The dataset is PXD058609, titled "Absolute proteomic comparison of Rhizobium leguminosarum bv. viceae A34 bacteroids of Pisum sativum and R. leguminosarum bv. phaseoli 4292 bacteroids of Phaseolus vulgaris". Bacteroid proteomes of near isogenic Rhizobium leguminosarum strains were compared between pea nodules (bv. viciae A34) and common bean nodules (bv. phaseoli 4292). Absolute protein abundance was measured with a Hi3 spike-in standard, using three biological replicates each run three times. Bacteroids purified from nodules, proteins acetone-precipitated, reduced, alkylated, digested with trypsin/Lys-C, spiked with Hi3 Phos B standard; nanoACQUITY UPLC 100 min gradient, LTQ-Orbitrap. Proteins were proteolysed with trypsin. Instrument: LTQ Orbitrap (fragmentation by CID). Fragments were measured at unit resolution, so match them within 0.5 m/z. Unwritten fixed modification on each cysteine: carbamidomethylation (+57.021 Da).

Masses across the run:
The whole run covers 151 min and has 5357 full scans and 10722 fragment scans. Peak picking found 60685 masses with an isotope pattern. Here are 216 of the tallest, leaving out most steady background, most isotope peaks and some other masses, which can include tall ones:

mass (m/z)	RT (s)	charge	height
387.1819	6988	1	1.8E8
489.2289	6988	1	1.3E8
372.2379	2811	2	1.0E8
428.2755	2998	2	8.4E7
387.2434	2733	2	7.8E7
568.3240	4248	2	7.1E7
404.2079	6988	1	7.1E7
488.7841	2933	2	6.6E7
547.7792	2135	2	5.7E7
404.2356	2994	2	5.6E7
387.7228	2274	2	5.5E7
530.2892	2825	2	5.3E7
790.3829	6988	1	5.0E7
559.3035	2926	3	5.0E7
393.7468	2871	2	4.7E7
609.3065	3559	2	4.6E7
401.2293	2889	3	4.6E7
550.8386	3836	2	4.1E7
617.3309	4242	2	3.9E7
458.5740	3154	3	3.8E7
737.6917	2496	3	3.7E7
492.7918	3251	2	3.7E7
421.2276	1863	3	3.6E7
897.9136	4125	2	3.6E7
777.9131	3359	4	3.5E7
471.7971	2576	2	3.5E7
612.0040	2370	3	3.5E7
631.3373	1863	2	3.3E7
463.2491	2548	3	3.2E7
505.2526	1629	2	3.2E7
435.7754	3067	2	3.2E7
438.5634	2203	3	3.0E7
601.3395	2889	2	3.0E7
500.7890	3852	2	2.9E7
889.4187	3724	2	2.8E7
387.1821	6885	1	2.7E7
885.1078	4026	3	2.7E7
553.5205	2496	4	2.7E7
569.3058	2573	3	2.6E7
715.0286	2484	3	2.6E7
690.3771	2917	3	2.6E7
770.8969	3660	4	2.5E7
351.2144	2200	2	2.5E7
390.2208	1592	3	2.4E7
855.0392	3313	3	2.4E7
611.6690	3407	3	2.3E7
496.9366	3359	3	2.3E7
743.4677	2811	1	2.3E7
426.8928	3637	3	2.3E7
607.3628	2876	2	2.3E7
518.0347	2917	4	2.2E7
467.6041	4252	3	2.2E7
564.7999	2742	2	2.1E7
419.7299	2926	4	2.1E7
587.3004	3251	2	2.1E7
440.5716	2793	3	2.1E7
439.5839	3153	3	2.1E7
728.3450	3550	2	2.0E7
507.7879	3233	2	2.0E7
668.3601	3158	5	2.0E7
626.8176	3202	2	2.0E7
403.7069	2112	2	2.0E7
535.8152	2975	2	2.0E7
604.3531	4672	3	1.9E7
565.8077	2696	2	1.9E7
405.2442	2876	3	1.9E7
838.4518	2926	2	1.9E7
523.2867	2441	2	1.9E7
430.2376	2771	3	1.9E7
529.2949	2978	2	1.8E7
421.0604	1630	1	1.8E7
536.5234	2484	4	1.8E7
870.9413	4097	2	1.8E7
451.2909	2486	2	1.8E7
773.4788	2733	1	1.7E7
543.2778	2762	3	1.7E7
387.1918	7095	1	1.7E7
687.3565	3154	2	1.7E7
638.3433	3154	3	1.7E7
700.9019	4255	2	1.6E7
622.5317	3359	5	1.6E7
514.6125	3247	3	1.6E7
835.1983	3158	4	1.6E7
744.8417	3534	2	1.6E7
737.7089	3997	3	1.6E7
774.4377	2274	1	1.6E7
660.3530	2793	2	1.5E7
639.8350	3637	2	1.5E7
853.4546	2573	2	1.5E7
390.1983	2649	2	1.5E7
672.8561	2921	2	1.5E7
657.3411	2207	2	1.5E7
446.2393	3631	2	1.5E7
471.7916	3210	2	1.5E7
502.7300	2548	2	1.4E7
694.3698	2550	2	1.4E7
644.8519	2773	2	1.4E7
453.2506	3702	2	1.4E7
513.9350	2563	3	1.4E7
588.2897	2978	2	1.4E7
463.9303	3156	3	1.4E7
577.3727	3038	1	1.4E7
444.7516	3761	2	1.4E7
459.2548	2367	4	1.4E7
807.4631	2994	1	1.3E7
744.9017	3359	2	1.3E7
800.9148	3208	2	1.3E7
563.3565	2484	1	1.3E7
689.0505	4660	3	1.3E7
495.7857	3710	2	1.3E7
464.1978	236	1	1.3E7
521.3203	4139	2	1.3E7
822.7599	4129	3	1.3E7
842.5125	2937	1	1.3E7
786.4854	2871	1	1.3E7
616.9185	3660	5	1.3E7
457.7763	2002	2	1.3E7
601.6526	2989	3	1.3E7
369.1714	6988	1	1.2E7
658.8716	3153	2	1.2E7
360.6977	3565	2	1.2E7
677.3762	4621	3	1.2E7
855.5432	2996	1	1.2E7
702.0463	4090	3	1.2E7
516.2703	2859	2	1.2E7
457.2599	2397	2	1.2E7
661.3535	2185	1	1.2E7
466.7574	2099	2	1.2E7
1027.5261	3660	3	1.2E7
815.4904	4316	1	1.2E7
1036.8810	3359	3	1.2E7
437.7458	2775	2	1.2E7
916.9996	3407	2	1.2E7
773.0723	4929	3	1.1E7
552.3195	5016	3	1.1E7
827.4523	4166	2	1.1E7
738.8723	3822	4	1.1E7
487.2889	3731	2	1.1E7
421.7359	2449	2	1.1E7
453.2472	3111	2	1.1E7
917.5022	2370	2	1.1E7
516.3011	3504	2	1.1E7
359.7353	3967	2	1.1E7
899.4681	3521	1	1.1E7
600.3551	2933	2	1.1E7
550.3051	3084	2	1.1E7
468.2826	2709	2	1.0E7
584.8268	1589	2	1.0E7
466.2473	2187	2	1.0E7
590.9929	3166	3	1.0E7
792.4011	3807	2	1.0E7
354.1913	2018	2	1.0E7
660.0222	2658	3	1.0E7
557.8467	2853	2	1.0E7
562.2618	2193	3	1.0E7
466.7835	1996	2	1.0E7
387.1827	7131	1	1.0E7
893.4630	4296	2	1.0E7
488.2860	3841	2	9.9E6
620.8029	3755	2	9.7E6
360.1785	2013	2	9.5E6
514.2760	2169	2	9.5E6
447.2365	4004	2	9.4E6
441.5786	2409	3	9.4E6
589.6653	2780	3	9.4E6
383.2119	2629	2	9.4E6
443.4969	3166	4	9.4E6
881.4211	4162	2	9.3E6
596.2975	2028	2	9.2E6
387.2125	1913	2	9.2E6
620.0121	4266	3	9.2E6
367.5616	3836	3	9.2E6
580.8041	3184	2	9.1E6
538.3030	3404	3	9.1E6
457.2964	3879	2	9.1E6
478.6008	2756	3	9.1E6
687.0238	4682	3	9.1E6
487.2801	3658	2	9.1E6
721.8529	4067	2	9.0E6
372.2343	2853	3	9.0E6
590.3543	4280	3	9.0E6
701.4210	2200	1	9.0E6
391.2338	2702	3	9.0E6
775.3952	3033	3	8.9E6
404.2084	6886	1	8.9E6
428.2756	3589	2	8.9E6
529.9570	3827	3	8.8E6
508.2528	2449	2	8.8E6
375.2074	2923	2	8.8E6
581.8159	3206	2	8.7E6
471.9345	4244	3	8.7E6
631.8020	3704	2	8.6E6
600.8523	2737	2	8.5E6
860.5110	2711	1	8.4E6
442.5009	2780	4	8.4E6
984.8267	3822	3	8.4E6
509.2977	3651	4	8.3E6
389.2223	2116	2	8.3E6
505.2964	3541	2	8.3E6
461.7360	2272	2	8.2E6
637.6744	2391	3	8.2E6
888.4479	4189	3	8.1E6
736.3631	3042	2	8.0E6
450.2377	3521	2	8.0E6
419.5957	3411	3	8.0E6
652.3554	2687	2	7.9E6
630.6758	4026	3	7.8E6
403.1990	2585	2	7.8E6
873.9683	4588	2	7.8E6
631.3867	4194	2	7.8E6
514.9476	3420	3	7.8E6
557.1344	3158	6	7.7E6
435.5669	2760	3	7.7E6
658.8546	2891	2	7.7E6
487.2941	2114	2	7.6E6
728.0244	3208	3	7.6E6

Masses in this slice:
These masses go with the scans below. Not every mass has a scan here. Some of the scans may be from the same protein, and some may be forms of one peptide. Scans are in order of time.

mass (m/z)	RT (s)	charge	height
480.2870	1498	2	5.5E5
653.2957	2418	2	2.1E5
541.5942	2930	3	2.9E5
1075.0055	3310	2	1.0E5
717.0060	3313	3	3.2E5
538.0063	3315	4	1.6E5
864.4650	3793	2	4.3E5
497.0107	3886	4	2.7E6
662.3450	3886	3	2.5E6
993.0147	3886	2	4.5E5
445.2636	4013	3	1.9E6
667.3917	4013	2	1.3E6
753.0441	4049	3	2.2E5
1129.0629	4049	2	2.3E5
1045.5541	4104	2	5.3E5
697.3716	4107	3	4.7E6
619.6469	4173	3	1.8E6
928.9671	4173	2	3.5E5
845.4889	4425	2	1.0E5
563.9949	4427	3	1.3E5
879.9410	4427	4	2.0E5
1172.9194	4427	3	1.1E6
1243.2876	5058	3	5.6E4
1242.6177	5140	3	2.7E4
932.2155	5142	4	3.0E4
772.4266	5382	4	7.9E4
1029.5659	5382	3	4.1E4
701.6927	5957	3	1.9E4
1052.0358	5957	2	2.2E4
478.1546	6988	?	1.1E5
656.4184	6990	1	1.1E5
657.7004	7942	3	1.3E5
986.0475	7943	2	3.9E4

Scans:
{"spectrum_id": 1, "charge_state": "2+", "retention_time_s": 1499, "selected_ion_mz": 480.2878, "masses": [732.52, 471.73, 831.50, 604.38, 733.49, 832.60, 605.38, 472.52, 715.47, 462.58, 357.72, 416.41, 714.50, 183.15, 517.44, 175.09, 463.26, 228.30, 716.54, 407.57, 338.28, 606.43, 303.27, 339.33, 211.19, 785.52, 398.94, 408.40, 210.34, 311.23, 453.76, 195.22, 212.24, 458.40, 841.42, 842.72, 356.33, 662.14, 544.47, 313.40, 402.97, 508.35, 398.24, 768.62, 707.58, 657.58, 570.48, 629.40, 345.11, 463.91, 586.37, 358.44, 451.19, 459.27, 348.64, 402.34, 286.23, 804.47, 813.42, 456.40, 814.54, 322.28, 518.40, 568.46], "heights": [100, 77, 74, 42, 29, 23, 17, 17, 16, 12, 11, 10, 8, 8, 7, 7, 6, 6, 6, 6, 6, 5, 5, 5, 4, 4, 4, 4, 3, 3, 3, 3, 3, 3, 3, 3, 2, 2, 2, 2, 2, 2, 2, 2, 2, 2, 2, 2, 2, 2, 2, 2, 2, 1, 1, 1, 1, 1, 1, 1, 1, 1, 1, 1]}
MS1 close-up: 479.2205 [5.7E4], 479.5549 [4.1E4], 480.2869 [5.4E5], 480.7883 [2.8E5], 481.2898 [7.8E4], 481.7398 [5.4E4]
Fragment assignments: [(175.09, "y1"), (210.34, "b2-H2O"), (211.19, "b2-NH3"), (228.30, "b2"), (303.27, "y2"), (338.28, "b3-H2O"), (356.33, "b3"), (357.72, "y6-H2O++"), (416.41, "y3"), (471.73, "precursor-H2O++"), (517.44, "y4"), (518.40, "y4 isotope"), (544.47, "b5"), (604.38, "y5"), (605.38, "y5 isotope"), (714.50, "y6-H2O"), (715.47, "y6-NH3"), (716.54, "y6-NH3 isotope"), (732.52, "y6"), (733.49, "y6 isotope"), (785.52, "b7"), (831.50, "y7"), (832.60, "y7 isotope")]
Rank 1: KVQSTLQR
Conf.: 0.99
From: ATP synthase subunit beta (atpD, A0A2Z4YIF1)

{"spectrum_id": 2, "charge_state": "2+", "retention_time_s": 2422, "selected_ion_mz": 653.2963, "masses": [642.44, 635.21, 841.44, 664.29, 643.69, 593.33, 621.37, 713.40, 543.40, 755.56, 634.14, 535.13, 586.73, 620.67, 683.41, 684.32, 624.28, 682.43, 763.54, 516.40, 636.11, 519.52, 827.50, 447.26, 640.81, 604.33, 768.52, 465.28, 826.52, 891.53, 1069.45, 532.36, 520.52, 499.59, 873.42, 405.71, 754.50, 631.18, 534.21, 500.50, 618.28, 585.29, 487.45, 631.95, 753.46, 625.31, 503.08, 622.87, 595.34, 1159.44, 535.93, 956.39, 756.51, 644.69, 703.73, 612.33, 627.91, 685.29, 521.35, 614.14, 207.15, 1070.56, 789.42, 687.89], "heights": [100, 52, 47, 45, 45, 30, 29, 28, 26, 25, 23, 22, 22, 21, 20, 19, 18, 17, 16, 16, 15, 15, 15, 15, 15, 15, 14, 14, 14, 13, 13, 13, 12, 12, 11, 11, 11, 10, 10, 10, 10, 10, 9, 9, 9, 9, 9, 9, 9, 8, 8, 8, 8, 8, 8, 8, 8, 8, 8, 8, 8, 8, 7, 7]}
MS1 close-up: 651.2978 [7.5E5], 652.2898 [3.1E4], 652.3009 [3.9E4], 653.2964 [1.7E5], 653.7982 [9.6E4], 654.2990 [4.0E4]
Fragment assignments: [(447.26, "y4-H2O"), (465.28, "y4"), (543.40, "b5"), (593.33, "y5"), (642.44, "b6"), (664.29, "y6"), (713.40, "b7"), (763.54, "y7"), (841.44, "b8"), (873.42, "y8-H2O"), (891.53, "y8"), (956.39, "b9")]
Rank 1: VTDVQVAQDDTD
Conf.: 0.99
From: Tellurite resistance protein TerB family protein (A4U53_12465, A0A179BZ48)

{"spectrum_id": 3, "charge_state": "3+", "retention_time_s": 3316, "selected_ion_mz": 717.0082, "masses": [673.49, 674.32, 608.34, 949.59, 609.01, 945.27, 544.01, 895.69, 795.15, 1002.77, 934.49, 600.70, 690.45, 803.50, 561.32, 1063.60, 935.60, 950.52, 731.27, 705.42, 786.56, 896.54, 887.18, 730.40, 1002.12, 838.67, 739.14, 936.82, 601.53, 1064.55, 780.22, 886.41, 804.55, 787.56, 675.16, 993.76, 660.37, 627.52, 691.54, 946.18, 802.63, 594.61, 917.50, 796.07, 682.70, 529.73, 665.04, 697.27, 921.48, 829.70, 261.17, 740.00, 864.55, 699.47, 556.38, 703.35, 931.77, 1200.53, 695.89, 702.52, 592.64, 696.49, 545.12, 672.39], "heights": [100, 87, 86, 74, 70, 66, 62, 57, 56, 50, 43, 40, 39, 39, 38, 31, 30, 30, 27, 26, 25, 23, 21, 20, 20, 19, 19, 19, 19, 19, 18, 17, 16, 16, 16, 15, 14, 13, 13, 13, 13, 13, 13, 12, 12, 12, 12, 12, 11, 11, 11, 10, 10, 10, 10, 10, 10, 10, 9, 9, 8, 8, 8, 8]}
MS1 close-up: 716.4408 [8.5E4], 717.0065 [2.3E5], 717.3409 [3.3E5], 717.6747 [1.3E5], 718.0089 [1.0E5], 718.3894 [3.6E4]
Fragment assignments: [(261.17, "y2"), (544.01, "b9++"), (561.32, "y5"), (600.70, "y10++"), (608.34, "b10++"), (665.04, "b11-H2O++"), (672.39, "y6-H2O"), (682.70, "y11++"), (690.45, "y6"), (691.54, "y6 isotope"), (739.14, "y12++"), (795.15, "b13++"), (803.50, "y7"), (804.55, "y7 isotope"), (829.70, "b14-H2O++"), (838.67, "b14++"), (895.69, "b15++"), (917.50, "y8-NH3"), (934.49, "y8"), (935.60, "y8 isotope"), (945.27, "b16++"), (949.59, "b8"), (950.52, "b8 isotope"), (1002.12, "b17++"), (1063.60, "y9"), (1064.55, "y9 isotope"), (1200.53, "y10")]
Rank 1: TREGNDLYHEMIESNVNK
Conf.: 0.99
From: ATP synthase subunit beta (atpD, A0A2Z4YIF1)

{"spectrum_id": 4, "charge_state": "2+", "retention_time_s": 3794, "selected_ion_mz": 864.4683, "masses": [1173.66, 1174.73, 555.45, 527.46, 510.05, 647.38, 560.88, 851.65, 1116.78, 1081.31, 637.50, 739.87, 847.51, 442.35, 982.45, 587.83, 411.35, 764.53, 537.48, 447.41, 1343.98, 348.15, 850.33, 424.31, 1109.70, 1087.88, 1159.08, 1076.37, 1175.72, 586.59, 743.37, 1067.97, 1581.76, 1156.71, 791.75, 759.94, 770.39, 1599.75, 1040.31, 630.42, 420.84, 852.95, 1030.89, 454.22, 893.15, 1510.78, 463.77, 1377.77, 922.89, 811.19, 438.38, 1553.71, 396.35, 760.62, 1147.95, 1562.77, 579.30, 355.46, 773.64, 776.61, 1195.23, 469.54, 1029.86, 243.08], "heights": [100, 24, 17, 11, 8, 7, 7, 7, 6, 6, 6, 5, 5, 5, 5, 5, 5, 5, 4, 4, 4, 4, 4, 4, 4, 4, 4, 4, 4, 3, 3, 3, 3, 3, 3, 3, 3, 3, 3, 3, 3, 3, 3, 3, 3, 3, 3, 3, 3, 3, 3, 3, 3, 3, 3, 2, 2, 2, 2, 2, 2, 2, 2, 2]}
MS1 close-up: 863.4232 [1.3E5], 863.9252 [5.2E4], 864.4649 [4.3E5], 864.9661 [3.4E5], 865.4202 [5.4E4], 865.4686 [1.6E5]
Fragment assignments: [(348.15, "y3"), (424.31, "b5-H2O"), (438.38, "y8++"), (442.35, "b5"), (447.41, "y4"), (527.46, "a6"), (537.48, "b6-H2O"), (555.45, "b6"), (630.42, "y6-NH3"), (647.38, "y6"), (760.62, "y7"), (1156.71, "y11-NH3"), (1173.66, "y11"), (1174.73, "y11 isotope"), (1343.98, "y13")]
Rank 1: LEAAGIPSNDISIVSNK
Conf.: 0.99
From: General stress protein 17M-like domain-containing protein (A4A59_16930, A0A154IJI6)

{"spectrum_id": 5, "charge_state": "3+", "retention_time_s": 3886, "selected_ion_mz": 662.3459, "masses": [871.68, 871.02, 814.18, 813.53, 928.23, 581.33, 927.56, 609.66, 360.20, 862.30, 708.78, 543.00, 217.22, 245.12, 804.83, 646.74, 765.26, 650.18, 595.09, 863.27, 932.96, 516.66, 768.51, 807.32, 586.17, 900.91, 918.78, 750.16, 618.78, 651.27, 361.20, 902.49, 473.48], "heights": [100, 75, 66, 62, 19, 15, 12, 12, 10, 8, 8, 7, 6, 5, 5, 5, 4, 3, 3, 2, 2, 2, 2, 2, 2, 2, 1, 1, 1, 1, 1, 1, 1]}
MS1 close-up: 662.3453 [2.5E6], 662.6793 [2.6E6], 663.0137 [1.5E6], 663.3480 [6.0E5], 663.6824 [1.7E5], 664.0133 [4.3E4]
Fragment assignments: [(217.22, "a2"), (245.12, "b2"), (360.20, "b3"), (361.20, "b3 isotope"), (609.66, "y10++"), (708.78, "y12++"), (813.53, "y14++"), (871.02, "y15++"), (927.56, "y16++")]
Rank 1: MLDPLVVGEEHYEVARK
Conf.: 0.99
From: ATP synthase subunit beta (atpD, A0A2Z4YIF1)

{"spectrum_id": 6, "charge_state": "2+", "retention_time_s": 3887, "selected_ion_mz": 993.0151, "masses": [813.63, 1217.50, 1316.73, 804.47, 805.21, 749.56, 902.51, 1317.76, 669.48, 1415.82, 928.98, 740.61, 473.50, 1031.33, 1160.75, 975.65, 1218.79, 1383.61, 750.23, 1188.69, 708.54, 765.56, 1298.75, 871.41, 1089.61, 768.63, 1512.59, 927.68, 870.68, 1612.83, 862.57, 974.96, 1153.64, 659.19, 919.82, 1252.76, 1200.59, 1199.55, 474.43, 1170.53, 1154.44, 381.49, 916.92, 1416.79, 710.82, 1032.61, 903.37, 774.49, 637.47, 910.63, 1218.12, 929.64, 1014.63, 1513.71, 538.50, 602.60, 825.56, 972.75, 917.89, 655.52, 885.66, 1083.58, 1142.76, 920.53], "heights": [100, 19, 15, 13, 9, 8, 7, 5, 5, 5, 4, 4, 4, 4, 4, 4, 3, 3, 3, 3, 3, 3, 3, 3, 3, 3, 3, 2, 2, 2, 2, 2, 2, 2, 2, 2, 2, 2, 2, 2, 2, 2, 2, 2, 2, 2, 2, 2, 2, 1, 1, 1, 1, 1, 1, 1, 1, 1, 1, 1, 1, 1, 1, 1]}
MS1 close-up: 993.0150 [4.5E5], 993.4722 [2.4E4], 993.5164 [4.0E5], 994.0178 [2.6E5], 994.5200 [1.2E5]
The same neutral mass as scan 5, at another charge and at about the same time. Shared peaks include that scan's y12++, y14++ and y16++.
Fragment assignments: [(473.50, "y4"), (474.43, "y4 isotope"), (669.48, "b6"), (708.54, "y12++"), (740.61, "a7"), (765.56, "y6"), (768.63, "b7"), (804.47, "y14-H2O++"), (813.63, "y14++"), (902.51, "y7"), (903.37, "y7 isotope"), (927.68, "y16++"), (1160.75, "y9"), (1217.50, "y10"), (1298.75, "y11-H2O"), (1316.73, "y11"), (1317.76, "y11 isotope"), (1383.61, "b12"), (1415.82, "y12"), (1416.79, "y12 isotope"), (1512.59, "b13"), (1513.71, "b13 isotope")]
Rank 1: MLDPLVVGEEHYEVARK
Conf.: 0.99
From: ATP synthase subunit beta (atpD, A0A2Z4YIF1)

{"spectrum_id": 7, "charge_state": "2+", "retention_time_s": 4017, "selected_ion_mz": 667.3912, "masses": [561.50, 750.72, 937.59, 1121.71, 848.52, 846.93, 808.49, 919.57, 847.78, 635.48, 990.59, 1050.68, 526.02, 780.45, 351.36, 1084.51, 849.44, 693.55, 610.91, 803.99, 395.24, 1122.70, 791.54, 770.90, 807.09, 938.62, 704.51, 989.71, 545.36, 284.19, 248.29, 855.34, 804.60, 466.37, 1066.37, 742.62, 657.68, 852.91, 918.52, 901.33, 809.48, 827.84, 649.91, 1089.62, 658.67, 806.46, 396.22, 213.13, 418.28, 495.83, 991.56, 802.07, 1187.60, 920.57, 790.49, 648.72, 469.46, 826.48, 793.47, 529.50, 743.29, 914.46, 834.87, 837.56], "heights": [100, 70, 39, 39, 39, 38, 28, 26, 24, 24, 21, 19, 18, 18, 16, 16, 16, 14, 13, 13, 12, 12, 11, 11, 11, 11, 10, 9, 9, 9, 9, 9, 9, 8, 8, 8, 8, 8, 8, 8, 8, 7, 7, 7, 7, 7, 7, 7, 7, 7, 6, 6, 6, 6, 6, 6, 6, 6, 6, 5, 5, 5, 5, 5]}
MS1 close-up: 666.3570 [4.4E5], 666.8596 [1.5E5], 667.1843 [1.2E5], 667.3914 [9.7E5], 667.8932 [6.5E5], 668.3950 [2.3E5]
Fragment assignments: [(213.13, "b2"), (284.19, "b3"), (351.36, "y3"), (469.46, "y8++"), (526.02, "y9++"), (561.50, "y10++"), (610.91, "y11++"), (693.55, "y6"), (742.62, "b7"), (790.49, "y7-H2O"), (791.54, "y7-NH3"), (808.49, "y7"), (809.48, "y7 isotope"), (837.56, "b8-H2O"), (919.57, "y8-H2O"), (937.59, "y8"), (938.62, "y8 isotope"), (1050.68, "y9"), (1121.71, "y10"), (1122.70, "y10 isotope")]
Rank 1: LVALEDTIKGFK
Conf.: 0.99
From: ATP synthase subunit beta (atpD, A0A2Z4YIF1)

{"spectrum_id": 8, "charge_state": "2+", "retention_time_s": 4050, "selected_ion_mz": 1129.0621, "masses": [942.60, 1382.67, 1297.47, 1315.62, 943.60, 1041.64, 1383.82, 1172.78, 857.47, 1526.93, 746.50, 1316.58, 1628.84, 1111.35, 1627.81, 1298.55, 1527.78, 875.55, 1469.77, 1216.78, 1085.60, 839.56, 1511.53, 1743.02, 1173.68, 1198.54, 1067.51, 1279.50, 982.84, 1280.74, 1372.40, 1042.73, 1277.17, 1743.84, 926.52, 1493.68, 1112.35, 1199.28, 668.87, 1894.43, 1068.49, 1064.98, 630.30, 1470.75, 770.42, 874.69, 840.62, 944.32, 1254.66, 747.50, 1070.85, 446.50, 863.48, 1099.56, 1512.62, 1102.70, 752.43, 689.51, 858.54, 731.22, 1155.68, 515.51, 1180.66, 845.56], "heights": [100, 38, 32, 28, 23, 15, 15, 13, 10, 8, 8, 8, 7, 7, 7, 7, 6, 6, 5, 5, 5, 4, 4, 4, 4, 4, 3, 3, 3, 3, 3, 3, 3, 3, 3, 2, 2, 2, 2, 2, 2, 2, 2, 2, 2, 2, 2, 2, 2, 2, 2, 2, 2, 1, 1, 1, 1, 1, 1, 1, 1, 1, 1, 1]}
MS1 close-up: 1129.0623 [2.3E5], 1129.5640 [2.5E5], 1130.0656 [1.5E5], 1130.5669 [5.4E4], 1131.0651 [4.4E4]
Fragment assignments: [(746.50, "y7"), (747.50, "y7 isotope"), (845.56, "y8"), (857.47, "b9-H2O"), (875.55, "b9"), (942.60, "y9"), (943.60, "y9 isotope"), (1041.64, "y10"), (1042.73, "y10 isotope"), (1067.51, "b11-H2O"), (1085.60, "b11"), (1172.78, "y11"), (1173.68, "y11 isotope"), (1198.54, "b12-H2O"), (1216.78, "b12"), (1297.47, "b13-H2O"), (1315.62, "b13"), (1316.58, "b13 isotope"), (1382.67, "y13"), (1383.82, "y13 isotope"), (1469.77, "y14"), (1470.75, "y14 isotope"), (1493.68, "b15-H2O"), (1526.93, "y15"), (1527.78, "y15 isotope"), (1627.81, "y16"), (1628.84, "y16 isotope"), (1743.02, "y17"), (1743.84, "y17 isotope")]
Rank 1: GQEVTDTGSPIMVPVGNETLGR
Conf.: 0.99
From: ATP synthase subunit beta (atpD, A0A2Z4YIF1)

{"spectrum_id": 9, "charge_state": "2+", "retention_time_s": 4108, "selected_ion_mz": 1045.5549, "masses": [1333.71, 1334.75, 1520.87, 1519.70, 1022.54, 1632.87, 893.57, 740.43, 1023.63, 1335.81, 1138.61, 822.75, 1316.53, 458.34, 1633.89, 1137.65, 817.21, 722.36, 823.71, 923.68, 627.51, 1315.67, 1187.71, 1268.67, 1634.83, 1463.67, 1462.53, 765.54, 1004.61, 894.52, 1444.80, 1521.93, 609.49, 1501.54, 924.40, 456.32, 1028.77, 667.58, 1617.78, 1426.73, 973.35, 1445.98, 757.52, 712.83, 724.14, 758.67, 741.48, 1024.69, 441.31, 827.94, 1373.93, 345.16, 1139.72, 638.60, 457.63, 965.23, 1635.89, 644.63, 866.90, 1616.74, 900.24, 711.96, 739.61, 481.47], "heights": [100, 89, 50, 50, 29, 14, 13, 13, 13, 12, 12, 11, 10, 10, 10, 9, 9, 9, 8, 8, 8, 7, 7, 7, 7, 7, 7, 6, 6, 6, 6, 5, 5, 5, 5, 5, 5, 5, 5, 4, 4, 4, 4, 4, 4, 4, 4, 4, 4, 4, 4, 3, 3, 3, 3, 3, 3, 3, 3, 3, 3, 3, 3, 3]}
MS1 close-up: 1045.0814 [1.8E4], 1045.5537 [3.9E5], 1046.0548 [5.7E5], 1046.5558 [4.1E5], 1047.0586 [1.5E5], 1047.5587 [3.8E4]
Fragment assignments: [(441.31, "b4-NH3"), (456.32, "y4"), (458.34, "b4"), (667.58, "y13++"), (740.43, "b7-NH3"), (741.48, "b7-NH3 isotope"), (757.52, "b7"), (765.54, "y7"), (817.21, "y16++"), (893.57, "y9"), (894.52, "y9 isotope"), (923.68, "y18++"), (1004.61, "y10-H2O"), (1022.54, "y10"), (1023.63, "y10 isotope"), (1137.65, "y11"), (1268.67, "b12"), (1315.67, "y13-H2O"), (1333.71, "y13"), (1334.75, "y13 isotope"), (1444.80, "y14-H2O"), (1445.98, "y14-H2O isotope"), (1519.70, "y15"), (1520.87, "y15 isotope"), (1617.78, "b16-NH3"), (1632.87, "y16"), (1633.89, "y16 isotope"), (1634.83, "b16"), (1635.89, "b16 isotope")]
Rank 1: IMNVIGEPVDEAGPLVTAHK
Conf.: 0.99
From: ATP synthase subunit beta (atpD, A0A2Z4YIF1)

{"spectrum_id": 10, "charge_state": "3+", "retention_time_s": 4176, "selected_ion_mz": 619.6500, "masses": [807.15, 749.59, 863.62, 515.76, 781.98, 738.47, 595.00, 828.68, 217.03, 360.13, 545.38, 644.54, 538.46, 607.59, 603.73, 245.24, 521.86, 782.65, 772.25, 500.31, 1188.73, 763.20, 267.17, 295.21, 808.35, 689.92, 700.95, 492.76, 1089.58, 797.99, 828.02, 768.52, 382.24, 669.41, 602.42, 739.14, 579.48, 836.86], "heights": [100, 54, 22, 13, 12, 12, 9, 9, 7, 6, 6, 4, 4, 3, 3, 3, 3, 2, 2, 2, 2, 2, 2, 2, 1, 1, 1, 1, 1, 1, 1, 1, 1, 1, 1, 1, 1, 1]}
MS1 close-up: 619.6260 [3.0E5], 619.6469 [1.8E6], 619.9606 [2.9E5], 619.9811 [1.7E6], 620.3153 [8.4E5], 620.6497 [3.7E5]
Relative to scan 6, this peptide measures about 128.09 Da lighter. Moved by the same mass, divided by the ion's charge: that scan's y10 to 1089.58 (y9 here), y11 to 1188.73 (y10 here), y12++ to 644.54 (y11++ here), y14++ to 749.59 (y13++ here), y16++ to 863.62 (y15++ here).
Fragment assignments: [(217.03, "a2"), (245.24, "b2"), (360.13, "b3"), (538.46, "y14+++"), (545.38, "y9++"), (595.00, "y10++"), (644.54, "y11++"), (749.59, "y13++"), (807.15, "y14++"), (863.62, "y15++"), (1089.58, "y9"), (1188.73, "y10")]
Rank 1: MLDPLVVGEEHYEVAR
Conf.: 0.90
From: ATP synthase subunit beta (atpD, A0A2Z4YIF1)

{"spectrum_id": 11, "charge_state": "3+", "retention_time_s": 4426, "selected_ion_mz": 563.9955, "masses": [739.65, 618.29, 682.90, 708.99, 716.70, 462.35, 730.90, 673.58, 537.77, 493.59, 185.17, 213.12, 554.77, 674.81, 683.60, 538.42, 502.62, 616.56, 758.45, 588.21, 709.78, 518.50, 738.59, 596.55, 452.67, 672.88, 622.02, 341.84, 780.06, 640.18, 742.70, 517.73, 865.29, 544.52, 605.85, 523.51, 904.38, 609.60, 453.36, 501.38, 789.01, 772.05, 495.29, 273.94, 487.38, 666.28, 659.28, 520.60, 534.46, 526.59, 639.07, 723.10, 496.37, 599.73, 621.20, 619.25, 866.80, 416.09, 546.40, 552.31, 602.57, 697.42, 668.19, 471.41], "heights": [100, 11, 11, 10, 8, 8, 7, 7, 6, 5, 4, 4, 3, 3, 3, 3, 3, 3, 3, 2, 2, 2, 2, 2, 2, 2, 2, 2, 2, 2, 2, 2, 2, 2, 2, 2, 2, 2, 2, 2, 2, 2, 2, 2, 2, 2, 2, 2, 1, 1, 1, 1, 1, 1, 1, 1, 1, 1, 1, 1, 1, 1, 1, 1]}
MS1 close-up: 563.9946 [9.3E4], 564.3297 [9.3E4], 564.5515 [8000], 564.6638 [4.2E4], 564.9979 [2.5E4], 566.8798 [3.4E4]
Fragment assignments: [(462.35, "y8++"), (616.56, "y5"), (618.29, "y11++"), (673.58, "y6"), (682.90, "y12++"), (708.99, "b13++"), (739.65, "y13++")]
Rank 1: LVLEIAQHLGENVVR
Conf.: 0.99
From: ATP synthase subunit beta (atpD, A0A2Z4YIF1)

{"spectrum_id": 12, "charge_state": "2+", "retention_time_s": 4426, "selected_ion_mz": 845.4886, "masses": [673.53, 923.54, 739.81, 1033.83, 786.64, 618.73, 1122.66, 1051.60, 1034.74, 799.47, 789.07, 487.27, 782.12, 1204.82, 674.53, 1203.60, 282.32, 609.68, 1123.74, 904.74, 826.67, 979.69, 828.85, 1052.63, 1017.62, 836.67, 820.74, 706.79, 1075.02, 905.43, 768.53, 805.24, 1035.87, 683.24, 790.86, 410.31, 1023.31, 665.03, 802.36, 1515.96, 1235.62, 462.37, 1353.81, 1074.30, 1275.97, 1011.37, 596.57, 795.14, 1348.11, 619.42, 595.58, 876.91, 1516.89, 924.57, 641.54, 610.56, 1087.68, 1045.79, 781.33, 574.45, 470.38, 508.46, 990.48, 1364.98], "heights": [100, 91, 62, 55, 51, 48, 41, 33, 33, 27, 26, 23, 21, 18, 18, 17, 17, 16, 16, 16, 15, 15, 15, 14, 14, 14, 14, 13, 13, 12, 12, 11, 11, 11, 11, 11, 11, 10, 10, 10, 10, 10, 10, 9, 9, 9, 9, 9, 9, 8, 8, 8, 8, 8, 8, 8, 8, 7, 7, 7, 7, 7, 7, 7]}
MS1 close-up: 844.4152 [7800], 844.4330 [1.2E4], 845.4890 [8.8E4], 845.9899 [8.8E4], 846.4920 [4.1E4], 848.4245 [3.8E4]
Same neutral mass as scan 11, in a different charge state and at about the same time. Shared peaks include scan 11's y6, y8++, y11++, y12++ and y13++.
Fragment assignments: [(462.37, "y8++"), (470.38, "y4-NH3"), (487.27, "y4"), (618.73, "y11++"), (673.53, "y6"), (674.53, "y6 isotope"), (683.24, "y12++"), (739.81, "y13++"), (768.53, "y7-H2O"), (786.64, "y7"), (789.07, "y14++"), (836.67, "precursor-H2O++"), (904.74, "b8"), (905.43, "y8-H2O"), (923.54, "y8"), (924.57, "y8 isotope"), (1017.62, "b9"), (1051.60, "y9"), (1052.63, "y9 isotope"), (1122.66, "y10"), (1123.74, "y10 isotope"), (1203.60, "b11"), (1235.62, "y11"), (1364.98, "y12"), (1515.96, "b14"), (1516.89, "b14 isotope")]
Rank 1: LVLEIAQHLGENVVR
Conf.: 0.99
From: ATP synthase subunit beta (atpD, A0A2Z4YIF1)

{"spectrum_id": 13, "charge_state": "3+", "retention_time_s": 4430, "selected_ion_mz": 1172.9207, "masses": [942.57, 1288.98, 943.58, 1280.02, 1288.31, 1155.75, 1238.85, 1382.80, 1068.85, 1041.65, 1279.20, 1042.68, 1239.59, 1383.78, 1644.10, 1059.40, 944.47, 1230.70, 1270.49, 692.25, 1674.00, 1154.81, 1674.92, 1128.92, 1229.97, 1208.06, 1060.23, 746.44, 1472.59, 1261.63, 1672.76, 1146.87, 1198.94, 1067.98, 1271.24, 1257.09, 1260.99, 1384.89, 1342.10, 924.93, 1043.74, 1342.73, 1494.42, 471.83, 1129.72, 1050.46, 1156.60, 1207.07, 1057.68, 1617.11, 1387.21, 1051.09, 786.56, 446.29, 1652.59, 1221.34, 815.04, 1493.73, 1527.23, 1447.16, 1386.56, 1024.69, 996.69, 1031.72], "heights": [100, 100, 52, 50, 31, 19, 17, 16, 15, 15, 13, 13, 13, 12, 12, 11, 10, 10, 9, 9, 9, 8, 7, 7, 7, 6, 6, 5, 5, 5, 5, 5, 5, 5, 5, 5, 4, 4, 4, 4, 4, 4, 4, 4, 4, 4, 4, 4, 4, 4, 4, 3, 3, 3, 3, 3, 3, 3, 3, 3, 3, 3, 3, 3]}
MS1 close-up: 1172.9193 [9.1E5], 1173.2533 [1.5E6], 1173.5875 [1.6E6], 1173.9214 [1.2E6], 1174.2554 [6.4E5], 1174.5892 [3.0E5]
Against scan 8, the neutral mass is about 1259.63 Da heavier. The peaks in common include that scan's y7, y9, y10 and y13.
Fragment assignments: [(446.29, "y4"), (471.83, "y9++"), (692.25, "y13++ or a7"), (746.44, "y7"), (942.57, "y9"), (943.58, "y9 isotope"), (1041.65, "y10"), (1059.40, "b21-H2O++ or b21-NH3++"), (1067.98, "b21++"), (1155.75, "y11-NH3"), (1156.60, "y11-NH3 isotope"), (1238.85, "b24++"), (1279.20, "b25-H2O++"), (1280.02, "b25-NH3++"), (1288.31, "b25++"), (1342.10, "y26++"), (1382.80, "y13"), (1383.78, "y13 isotope"), (1674.00, "b16"), (1674.92, "b16 isotope")]
Rank 1: TIAMDSTDGLVRGQEVTDTGSPIMVPVGNETLGR
Conf.: 0.90
From: ATP synthase subunit beta (atpD, A0A2Z4YIF1)

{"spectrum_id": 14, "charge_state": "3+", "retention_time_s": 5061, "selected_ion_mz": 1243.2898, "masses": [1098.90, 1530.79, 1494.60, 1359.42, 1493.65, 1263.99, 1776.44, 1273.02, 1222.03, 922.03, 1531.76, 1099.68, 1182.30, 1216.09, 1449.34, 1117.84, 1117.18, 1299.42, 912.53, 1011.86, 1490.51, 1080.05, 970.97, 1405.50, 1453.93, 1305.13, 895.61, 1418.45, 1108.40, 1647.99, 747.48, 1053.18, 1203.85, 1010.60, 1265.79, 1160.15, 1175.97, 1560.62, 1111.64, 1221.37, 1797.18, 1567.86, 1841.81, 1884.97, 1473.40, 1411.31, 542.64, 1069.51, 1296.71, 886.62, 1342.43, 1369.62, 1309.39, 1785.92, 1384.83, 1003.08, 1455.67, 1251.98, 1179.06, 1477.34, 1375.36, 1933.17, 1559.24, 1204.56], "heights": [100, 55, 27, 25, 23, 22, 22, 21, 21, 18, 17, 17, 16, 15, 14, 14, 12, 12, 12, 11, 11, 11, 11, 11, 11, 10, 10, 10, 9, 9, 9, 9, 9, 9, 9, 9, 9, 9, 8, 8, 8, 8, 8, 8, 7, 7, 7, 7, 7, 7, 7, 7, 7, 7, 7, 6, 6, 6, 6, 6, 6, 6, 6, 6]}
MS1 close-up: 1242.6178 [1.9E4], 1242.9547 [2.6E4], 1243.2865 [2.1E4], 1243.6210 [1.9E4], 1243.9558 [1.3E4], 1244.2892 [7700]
Fragment assignments: [(747.48, "y13++"), (970.97, "y17++"), (1010.60, "y8"), (1053.18, "b21++"), (1098.90, "y20++"), (1108.40, "b22-H2O++ or b22-NH3++"), (1117.18, "b22++"), (1160.15, "y33+++"), (1182.30, "y10"), (1204.56, "b12"), (1216.09, "b24++"), (1263.99, "b25-H2O++ or b25-NH3++"), (1273.02, "b25++"), (1299.42, "b26-H2O++"), (1453.93, "y27++"), (1493.65, "y13"), (1530.79, "b15"), (1531.76, "b15 isotope"), (1567.86, "y29++"), (1647.99, "b32++"), (1776.44, "b34++"), (1785.92, "b18"), (1841.81, "y16"), (1884.97, "b19")]
Rank 1: FTQAGSEVSALLGRIPSAVGYQPTLATDM[+15.9949]GQMQER picked at isotope +2
Conf.: 0.50
Runners-up: FTQAGSEVSALLGRIPSAVGYQPTLATDMGQM[+15.9949]QER picked at isotope +2, 0.40
Positional isomers that this scan does not fully resolve.
From: ATP synthase subunit beta (atpD, A0A2Z4YIF1)

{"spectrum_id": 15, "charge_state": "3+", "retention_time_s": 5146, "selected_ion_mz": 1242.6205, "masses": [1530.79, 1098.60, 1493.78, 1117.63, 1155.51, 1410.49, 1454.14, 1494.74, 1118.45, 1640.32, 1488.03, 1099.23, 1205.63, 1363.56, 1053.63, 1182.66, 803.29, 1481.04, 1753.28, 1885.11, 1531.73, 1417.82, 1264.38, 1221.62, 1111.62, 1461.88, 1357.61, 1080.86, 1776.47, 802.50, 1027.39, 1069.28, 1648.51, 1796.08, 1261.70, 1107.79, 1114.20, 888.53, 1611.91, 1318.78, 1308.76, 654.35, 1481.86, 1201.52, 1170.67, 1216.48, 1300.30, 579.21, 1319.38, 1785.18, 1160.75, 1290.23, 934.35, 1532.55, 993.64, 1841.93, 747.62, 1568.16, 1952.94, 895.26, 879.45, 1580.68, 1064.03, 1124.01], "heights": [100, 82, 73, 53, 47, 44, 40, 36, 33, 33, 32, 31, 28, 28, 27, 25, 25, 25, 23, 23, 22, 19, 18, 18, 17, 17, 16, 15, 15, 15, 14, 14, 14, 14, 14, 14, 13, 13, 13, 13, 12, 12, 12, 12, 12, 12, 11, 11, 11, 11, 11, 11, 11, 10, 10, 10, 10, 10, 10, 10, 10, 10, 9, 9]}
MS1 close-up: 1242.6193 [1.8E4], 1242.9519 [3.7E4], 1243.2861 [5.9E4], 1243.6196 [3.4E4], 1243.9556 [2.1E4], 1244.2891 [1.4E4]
Fragment assignments: [(579.21, "y4"), (747.62, "y13++"), (802.50, "b8-H2O"), (879.45, "y24+++ or a9"), (1098.60, "y20++"), (1111.62, "y9"), (1155.51, "y21++"), (1182.66, "y10"), (1216.48, "b24++"), (1261.70, "b13 or y23++"), (1410.49, "y26++"), (1417.82, "b14"), (1454.14, "y27++"), (1493.78, "y13"), (1494.74, "y13 isotope"), (1530.79, "b15"), (1531.73, "b15 isotope"), (1568.16, "y29++"), (1776.47, "b34++"), (1841.93, "y16"), (1885.11, "b19")]
Rank 1: FTQAGSEVSALLGRIPSAVGYQPTLATDMGQM[+15.9949]QER
Conf.: 0.85
Runners-up: FTQAGSEVSALLGRIPSAVGYQPTLATDM[+15.9949]GQMQER, 0.05
Positional isomers that this scan does not fully resolve.
From: ATP synthase subunit beta (atpD, A0A2Z4YIF1)

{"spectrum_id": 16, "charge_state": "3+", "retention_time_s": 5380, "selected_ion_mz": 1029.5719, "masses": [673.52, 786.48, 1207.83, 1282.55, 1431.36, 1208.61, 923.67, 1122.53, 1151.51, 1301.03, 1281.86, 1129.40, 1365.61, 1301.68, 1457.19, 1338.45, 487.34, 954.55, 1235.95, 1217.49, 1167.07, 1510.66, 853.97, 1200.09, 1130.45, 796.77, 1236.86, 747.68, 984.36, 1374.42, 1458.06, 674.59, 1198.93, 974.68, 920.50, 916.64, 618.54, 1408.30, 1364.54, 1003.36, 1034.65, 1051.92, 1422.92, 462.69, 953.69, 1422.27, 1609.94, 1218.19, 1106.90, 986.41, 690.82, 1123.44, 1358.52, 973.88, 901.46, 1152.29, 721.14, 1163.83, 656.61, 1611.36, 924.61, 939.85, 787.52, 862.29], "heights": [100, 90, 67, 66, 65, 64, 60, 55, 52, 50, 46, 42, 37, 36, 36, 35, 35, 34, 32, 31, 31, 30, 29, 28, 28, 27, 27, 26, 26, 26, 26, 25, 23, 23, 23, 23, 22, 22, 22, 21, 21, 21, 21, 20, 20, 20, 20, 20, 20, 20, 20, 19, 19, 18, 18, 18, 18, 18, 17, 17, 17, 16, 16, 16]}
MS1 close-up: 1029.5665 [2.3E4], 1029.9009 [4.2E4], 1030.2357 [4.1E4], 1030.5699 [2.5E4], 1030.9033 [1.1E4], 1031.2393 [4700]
Against scan 12, this peptide measures about 1396.73 Da heavier. The peaks in common include that scan's y4, y6, y7, y10 and y11++.
Fragment assignments: [(487.34, "y4"), (618.54, "y11++"), (673.52, "y6"), (674.59, "y6 isotope"), (786.48, "y7"), (787.52, "y7 isotope"), (862.29, "b16++"), (923.67, "y8 or y16++"), (954.55, "y26+++"), (1034.65, "y9-NH3"), (1122.53, "y10"), (1151.51, "b21++"), (1167.07, "y21++"), (1198.93, "b22-H2O++"), (1207.83, "b22++"), (1217.49, "y22++"), (1235.95, "y11 or b23++"), (1281.86, "y23++"), (1301.03, "b24++"), (1338.45, "y24++"), (1457.19, "b27++"), (1510.66, "b14"), (1609.94, "b15")]
Rank 1: ILNALETSNNGNRLVLEIAQHLGENVVR
Conf.: 0.90
From: ATP synthase subunit beta (atpD, A0A2Z4YIF1)

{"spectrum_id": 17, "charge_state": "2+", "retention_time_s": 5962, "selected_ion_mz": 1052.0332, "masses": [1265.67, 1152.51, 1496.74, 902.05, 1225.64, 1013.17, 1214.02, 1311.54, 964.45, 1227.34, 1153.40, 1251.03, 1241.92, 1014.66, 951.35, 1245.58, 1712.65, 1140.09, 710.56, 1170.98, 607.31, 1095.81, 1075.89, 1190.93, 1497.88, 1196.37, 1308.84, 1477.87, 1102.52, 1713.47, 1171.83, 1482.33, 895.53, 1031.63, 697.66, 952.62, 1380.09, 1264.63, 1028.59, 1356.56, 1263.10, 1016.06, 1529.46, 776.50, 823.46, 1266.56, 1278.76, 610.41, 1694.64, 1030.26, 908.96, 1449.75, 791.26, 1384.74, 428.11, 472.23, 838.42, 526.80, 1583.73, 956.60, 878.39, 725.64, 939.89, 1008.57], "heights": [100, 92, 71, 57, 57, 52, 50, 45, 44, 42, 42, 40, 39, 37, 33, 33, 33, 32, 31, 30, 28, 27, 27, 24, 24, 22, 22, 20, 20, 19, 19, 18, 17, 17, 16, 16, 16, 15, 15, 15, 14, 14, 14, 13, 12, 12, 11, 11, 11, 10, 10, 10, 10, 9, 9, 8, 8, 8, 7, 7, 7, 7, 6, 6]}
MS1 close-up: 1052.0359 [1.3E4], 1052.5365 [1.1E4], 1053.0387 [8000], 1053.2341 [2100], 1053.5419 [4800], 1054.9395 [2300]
Fragment assignments: [(428.11, "b4"), (607.31, "y5"), (964.45, "y8"), (1008.57, "b10"), (1152.51, "y10"), (1153.40, "y10 isotope"), (1265.67, "y11"), (1266.56, "y11 isotope"), (1449.75, "y13"), (1496.74, "b14"), (1497.88, "b14 isotope"), (1583.73, "b15")]
Rank 1: ALQDIIAILGMDELSEEDK
Conf.: 0.99
From: ATP synthase subunit beta (atpD, A0A2Z4YIF1)

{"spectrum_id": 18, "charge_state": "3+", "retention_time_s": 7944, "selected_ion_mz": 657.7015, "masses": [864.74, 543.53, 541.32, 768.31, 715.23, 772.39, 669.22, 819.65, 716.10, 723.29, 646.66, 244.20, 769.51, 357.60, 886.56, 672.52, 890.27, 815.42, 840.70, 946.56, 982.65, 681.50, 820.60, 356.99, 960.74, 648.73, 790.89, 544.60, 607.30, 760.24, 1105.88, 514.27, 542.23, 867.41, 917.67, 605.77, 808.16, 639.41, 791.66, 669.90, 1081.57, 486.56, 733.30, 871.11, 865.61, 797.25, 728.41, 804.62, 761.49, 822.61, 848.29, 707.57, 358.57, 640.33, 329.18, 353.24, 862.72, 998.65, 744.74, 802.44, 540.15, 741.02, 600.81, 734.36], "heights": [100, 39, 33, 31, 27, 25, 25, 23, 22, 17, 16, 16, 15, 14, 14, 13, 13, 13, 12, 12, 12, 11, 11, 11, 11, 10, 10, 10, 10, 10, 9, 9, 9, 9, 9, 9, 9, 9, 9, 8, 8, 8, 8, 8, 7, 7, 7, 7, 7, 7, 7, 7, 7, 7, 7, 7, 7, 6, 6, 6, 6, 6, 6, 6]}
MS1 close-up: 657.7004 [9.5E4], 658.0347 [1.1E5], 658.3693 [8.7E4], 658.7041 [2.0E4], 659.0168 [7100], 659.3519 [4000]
Fragment assignments: [(244.20, "y2"), (329.18, "b3"), (486.56, "y4 or y9-H2O++"), (541.32, "b5 or b11++"), (543.53, "y5"), (544.60, "y5 isotope"), (672.52, "y6"), (715.23, "b14++"), (768.31, "b8"), (772.39, "y15++"), (802.44, "y7-NH3"), (808.16, "b16++"), (819.65, "y7"), (820.60, "y7 isotope"), (864.74, "b17++"), (867.41, "b9"), (890.27, "y8"), (982.65, "b10"), (1081.57, "b11")]
Rank 1: VTQVIGAVVDVAFEGELPK
Conf.: 0.99
From: ATP synthase subunit beta (atpD, A0A2Z4YIF1)

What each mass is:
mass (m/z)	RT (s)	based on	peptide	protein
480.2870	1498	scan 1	KVQSTLQR	atpD
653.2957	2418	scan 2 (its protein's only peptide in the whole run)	VTDVQVAQDDTD	Tellurite resistance protein TerB family protein (A0A179BZ48) (rests on one peptide)
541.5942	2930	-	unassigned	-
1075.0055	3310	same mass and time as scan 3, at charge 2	TREGNDLYHEMIESNVNK	atpD
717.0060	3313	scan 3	TREGNDLYHEMIESNVNK	atpD
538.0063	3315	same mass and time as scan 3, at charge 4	TREGNDLYHEMIESNVNK	atpD
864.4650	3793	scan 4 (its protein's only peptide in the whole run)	LEAAGIPSNDISIVSNK	General stress protein 17M-like domain-containing protein (A0A154IJI6) (rests on one peptide)
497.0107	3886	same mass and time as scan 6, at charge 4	MLDPLVVGEEHYEVARK	atpD
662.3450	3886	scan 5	MLDPLVVGEEHYEVARK	atpD
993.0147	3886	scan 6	MLDPLVVGEEHYEVARK	atpD
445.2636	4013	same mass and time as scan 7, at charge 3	LVALEDTIKGFK	atpD
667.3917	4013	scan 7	LVALEDTIKGFK	atpD
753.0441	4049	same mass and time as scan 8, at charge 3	GQEVTDTGSPIMVPVGNETLGR	atpD
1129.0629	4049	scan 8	GQEVTDTGSPIMVPVGNETLGR	atpD
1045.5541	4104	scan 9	IMNVIGEPVDEAGPLVTAHK	atpD
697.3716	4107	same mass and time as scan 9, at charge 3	IMNVIGEPVDEAGPLVTAHK	atpD
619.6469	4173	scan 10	MLDPLVVGEEHYEVAR	atpD
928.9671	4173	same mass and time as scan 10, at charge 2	MLDPLVVGEEHYEVAR	atpD
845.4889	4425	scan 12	LVLEIAQHLGENVVR	atpD
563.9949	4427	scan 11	LVLEIAQHLGENVVR	atpD
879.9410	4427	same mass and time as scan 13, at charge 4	TIAMDSTDGLVRGQEVTDTGSPIMVPVGNETLGR	atpD
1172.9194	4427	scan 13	TIAMDSTDGLVRGQEVTDTGSPIMVPVGNETLGR	atpD
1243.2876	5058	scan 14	FTQAGSEVSALLGRIPSAVGYQPTLATDM[+15.9949]GQMQER picked at isotope +2 (site uncertain)	atpD
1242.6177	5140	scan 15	FTQAGSEVSALLGRIPSAVGYQPTLATDMGQM[+15.9949]QER (site uncertain)	atpD
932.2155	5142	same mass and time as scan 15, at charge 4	FTQAGSEVSALLGRIPSAVGYQPTLATDMGQM[+15.9949]QER (site uncertain)	atpD
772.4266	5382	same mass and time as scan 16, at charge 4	ILNALETSNNGNRLVLEIAQHLGENVVR	atpD
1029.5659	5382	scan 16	ILNALETSNNGNRLVLEIAQHLGENVVR	atpD
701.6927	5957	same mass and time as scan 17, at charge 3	ALQDIIAILGMDELSEEDK	atpD
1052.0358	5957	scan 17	ALQDIIAILGMDELSEEDK	atpD
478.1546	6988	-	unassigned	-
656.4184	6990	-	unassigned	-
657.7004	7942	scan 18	VTQVIGAVVDVAFEGELPK	atpD
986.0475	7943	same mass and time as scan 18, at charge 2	VTQVIGAVVDVAFEGELPK	atpD

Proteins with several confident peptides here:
- Scans 1, 3, 5, 6, 7, 8, 9, 10, 11, 12, 13, 14, 15, 16, 17 and 18: 13 peptides of ATP synthase subunit beta (atpD, A0A2Z4YIF1). These scans cover residues 15-115, 192-209, 263-297, 359-382, 385-403 and 433-444 of its 478 residues.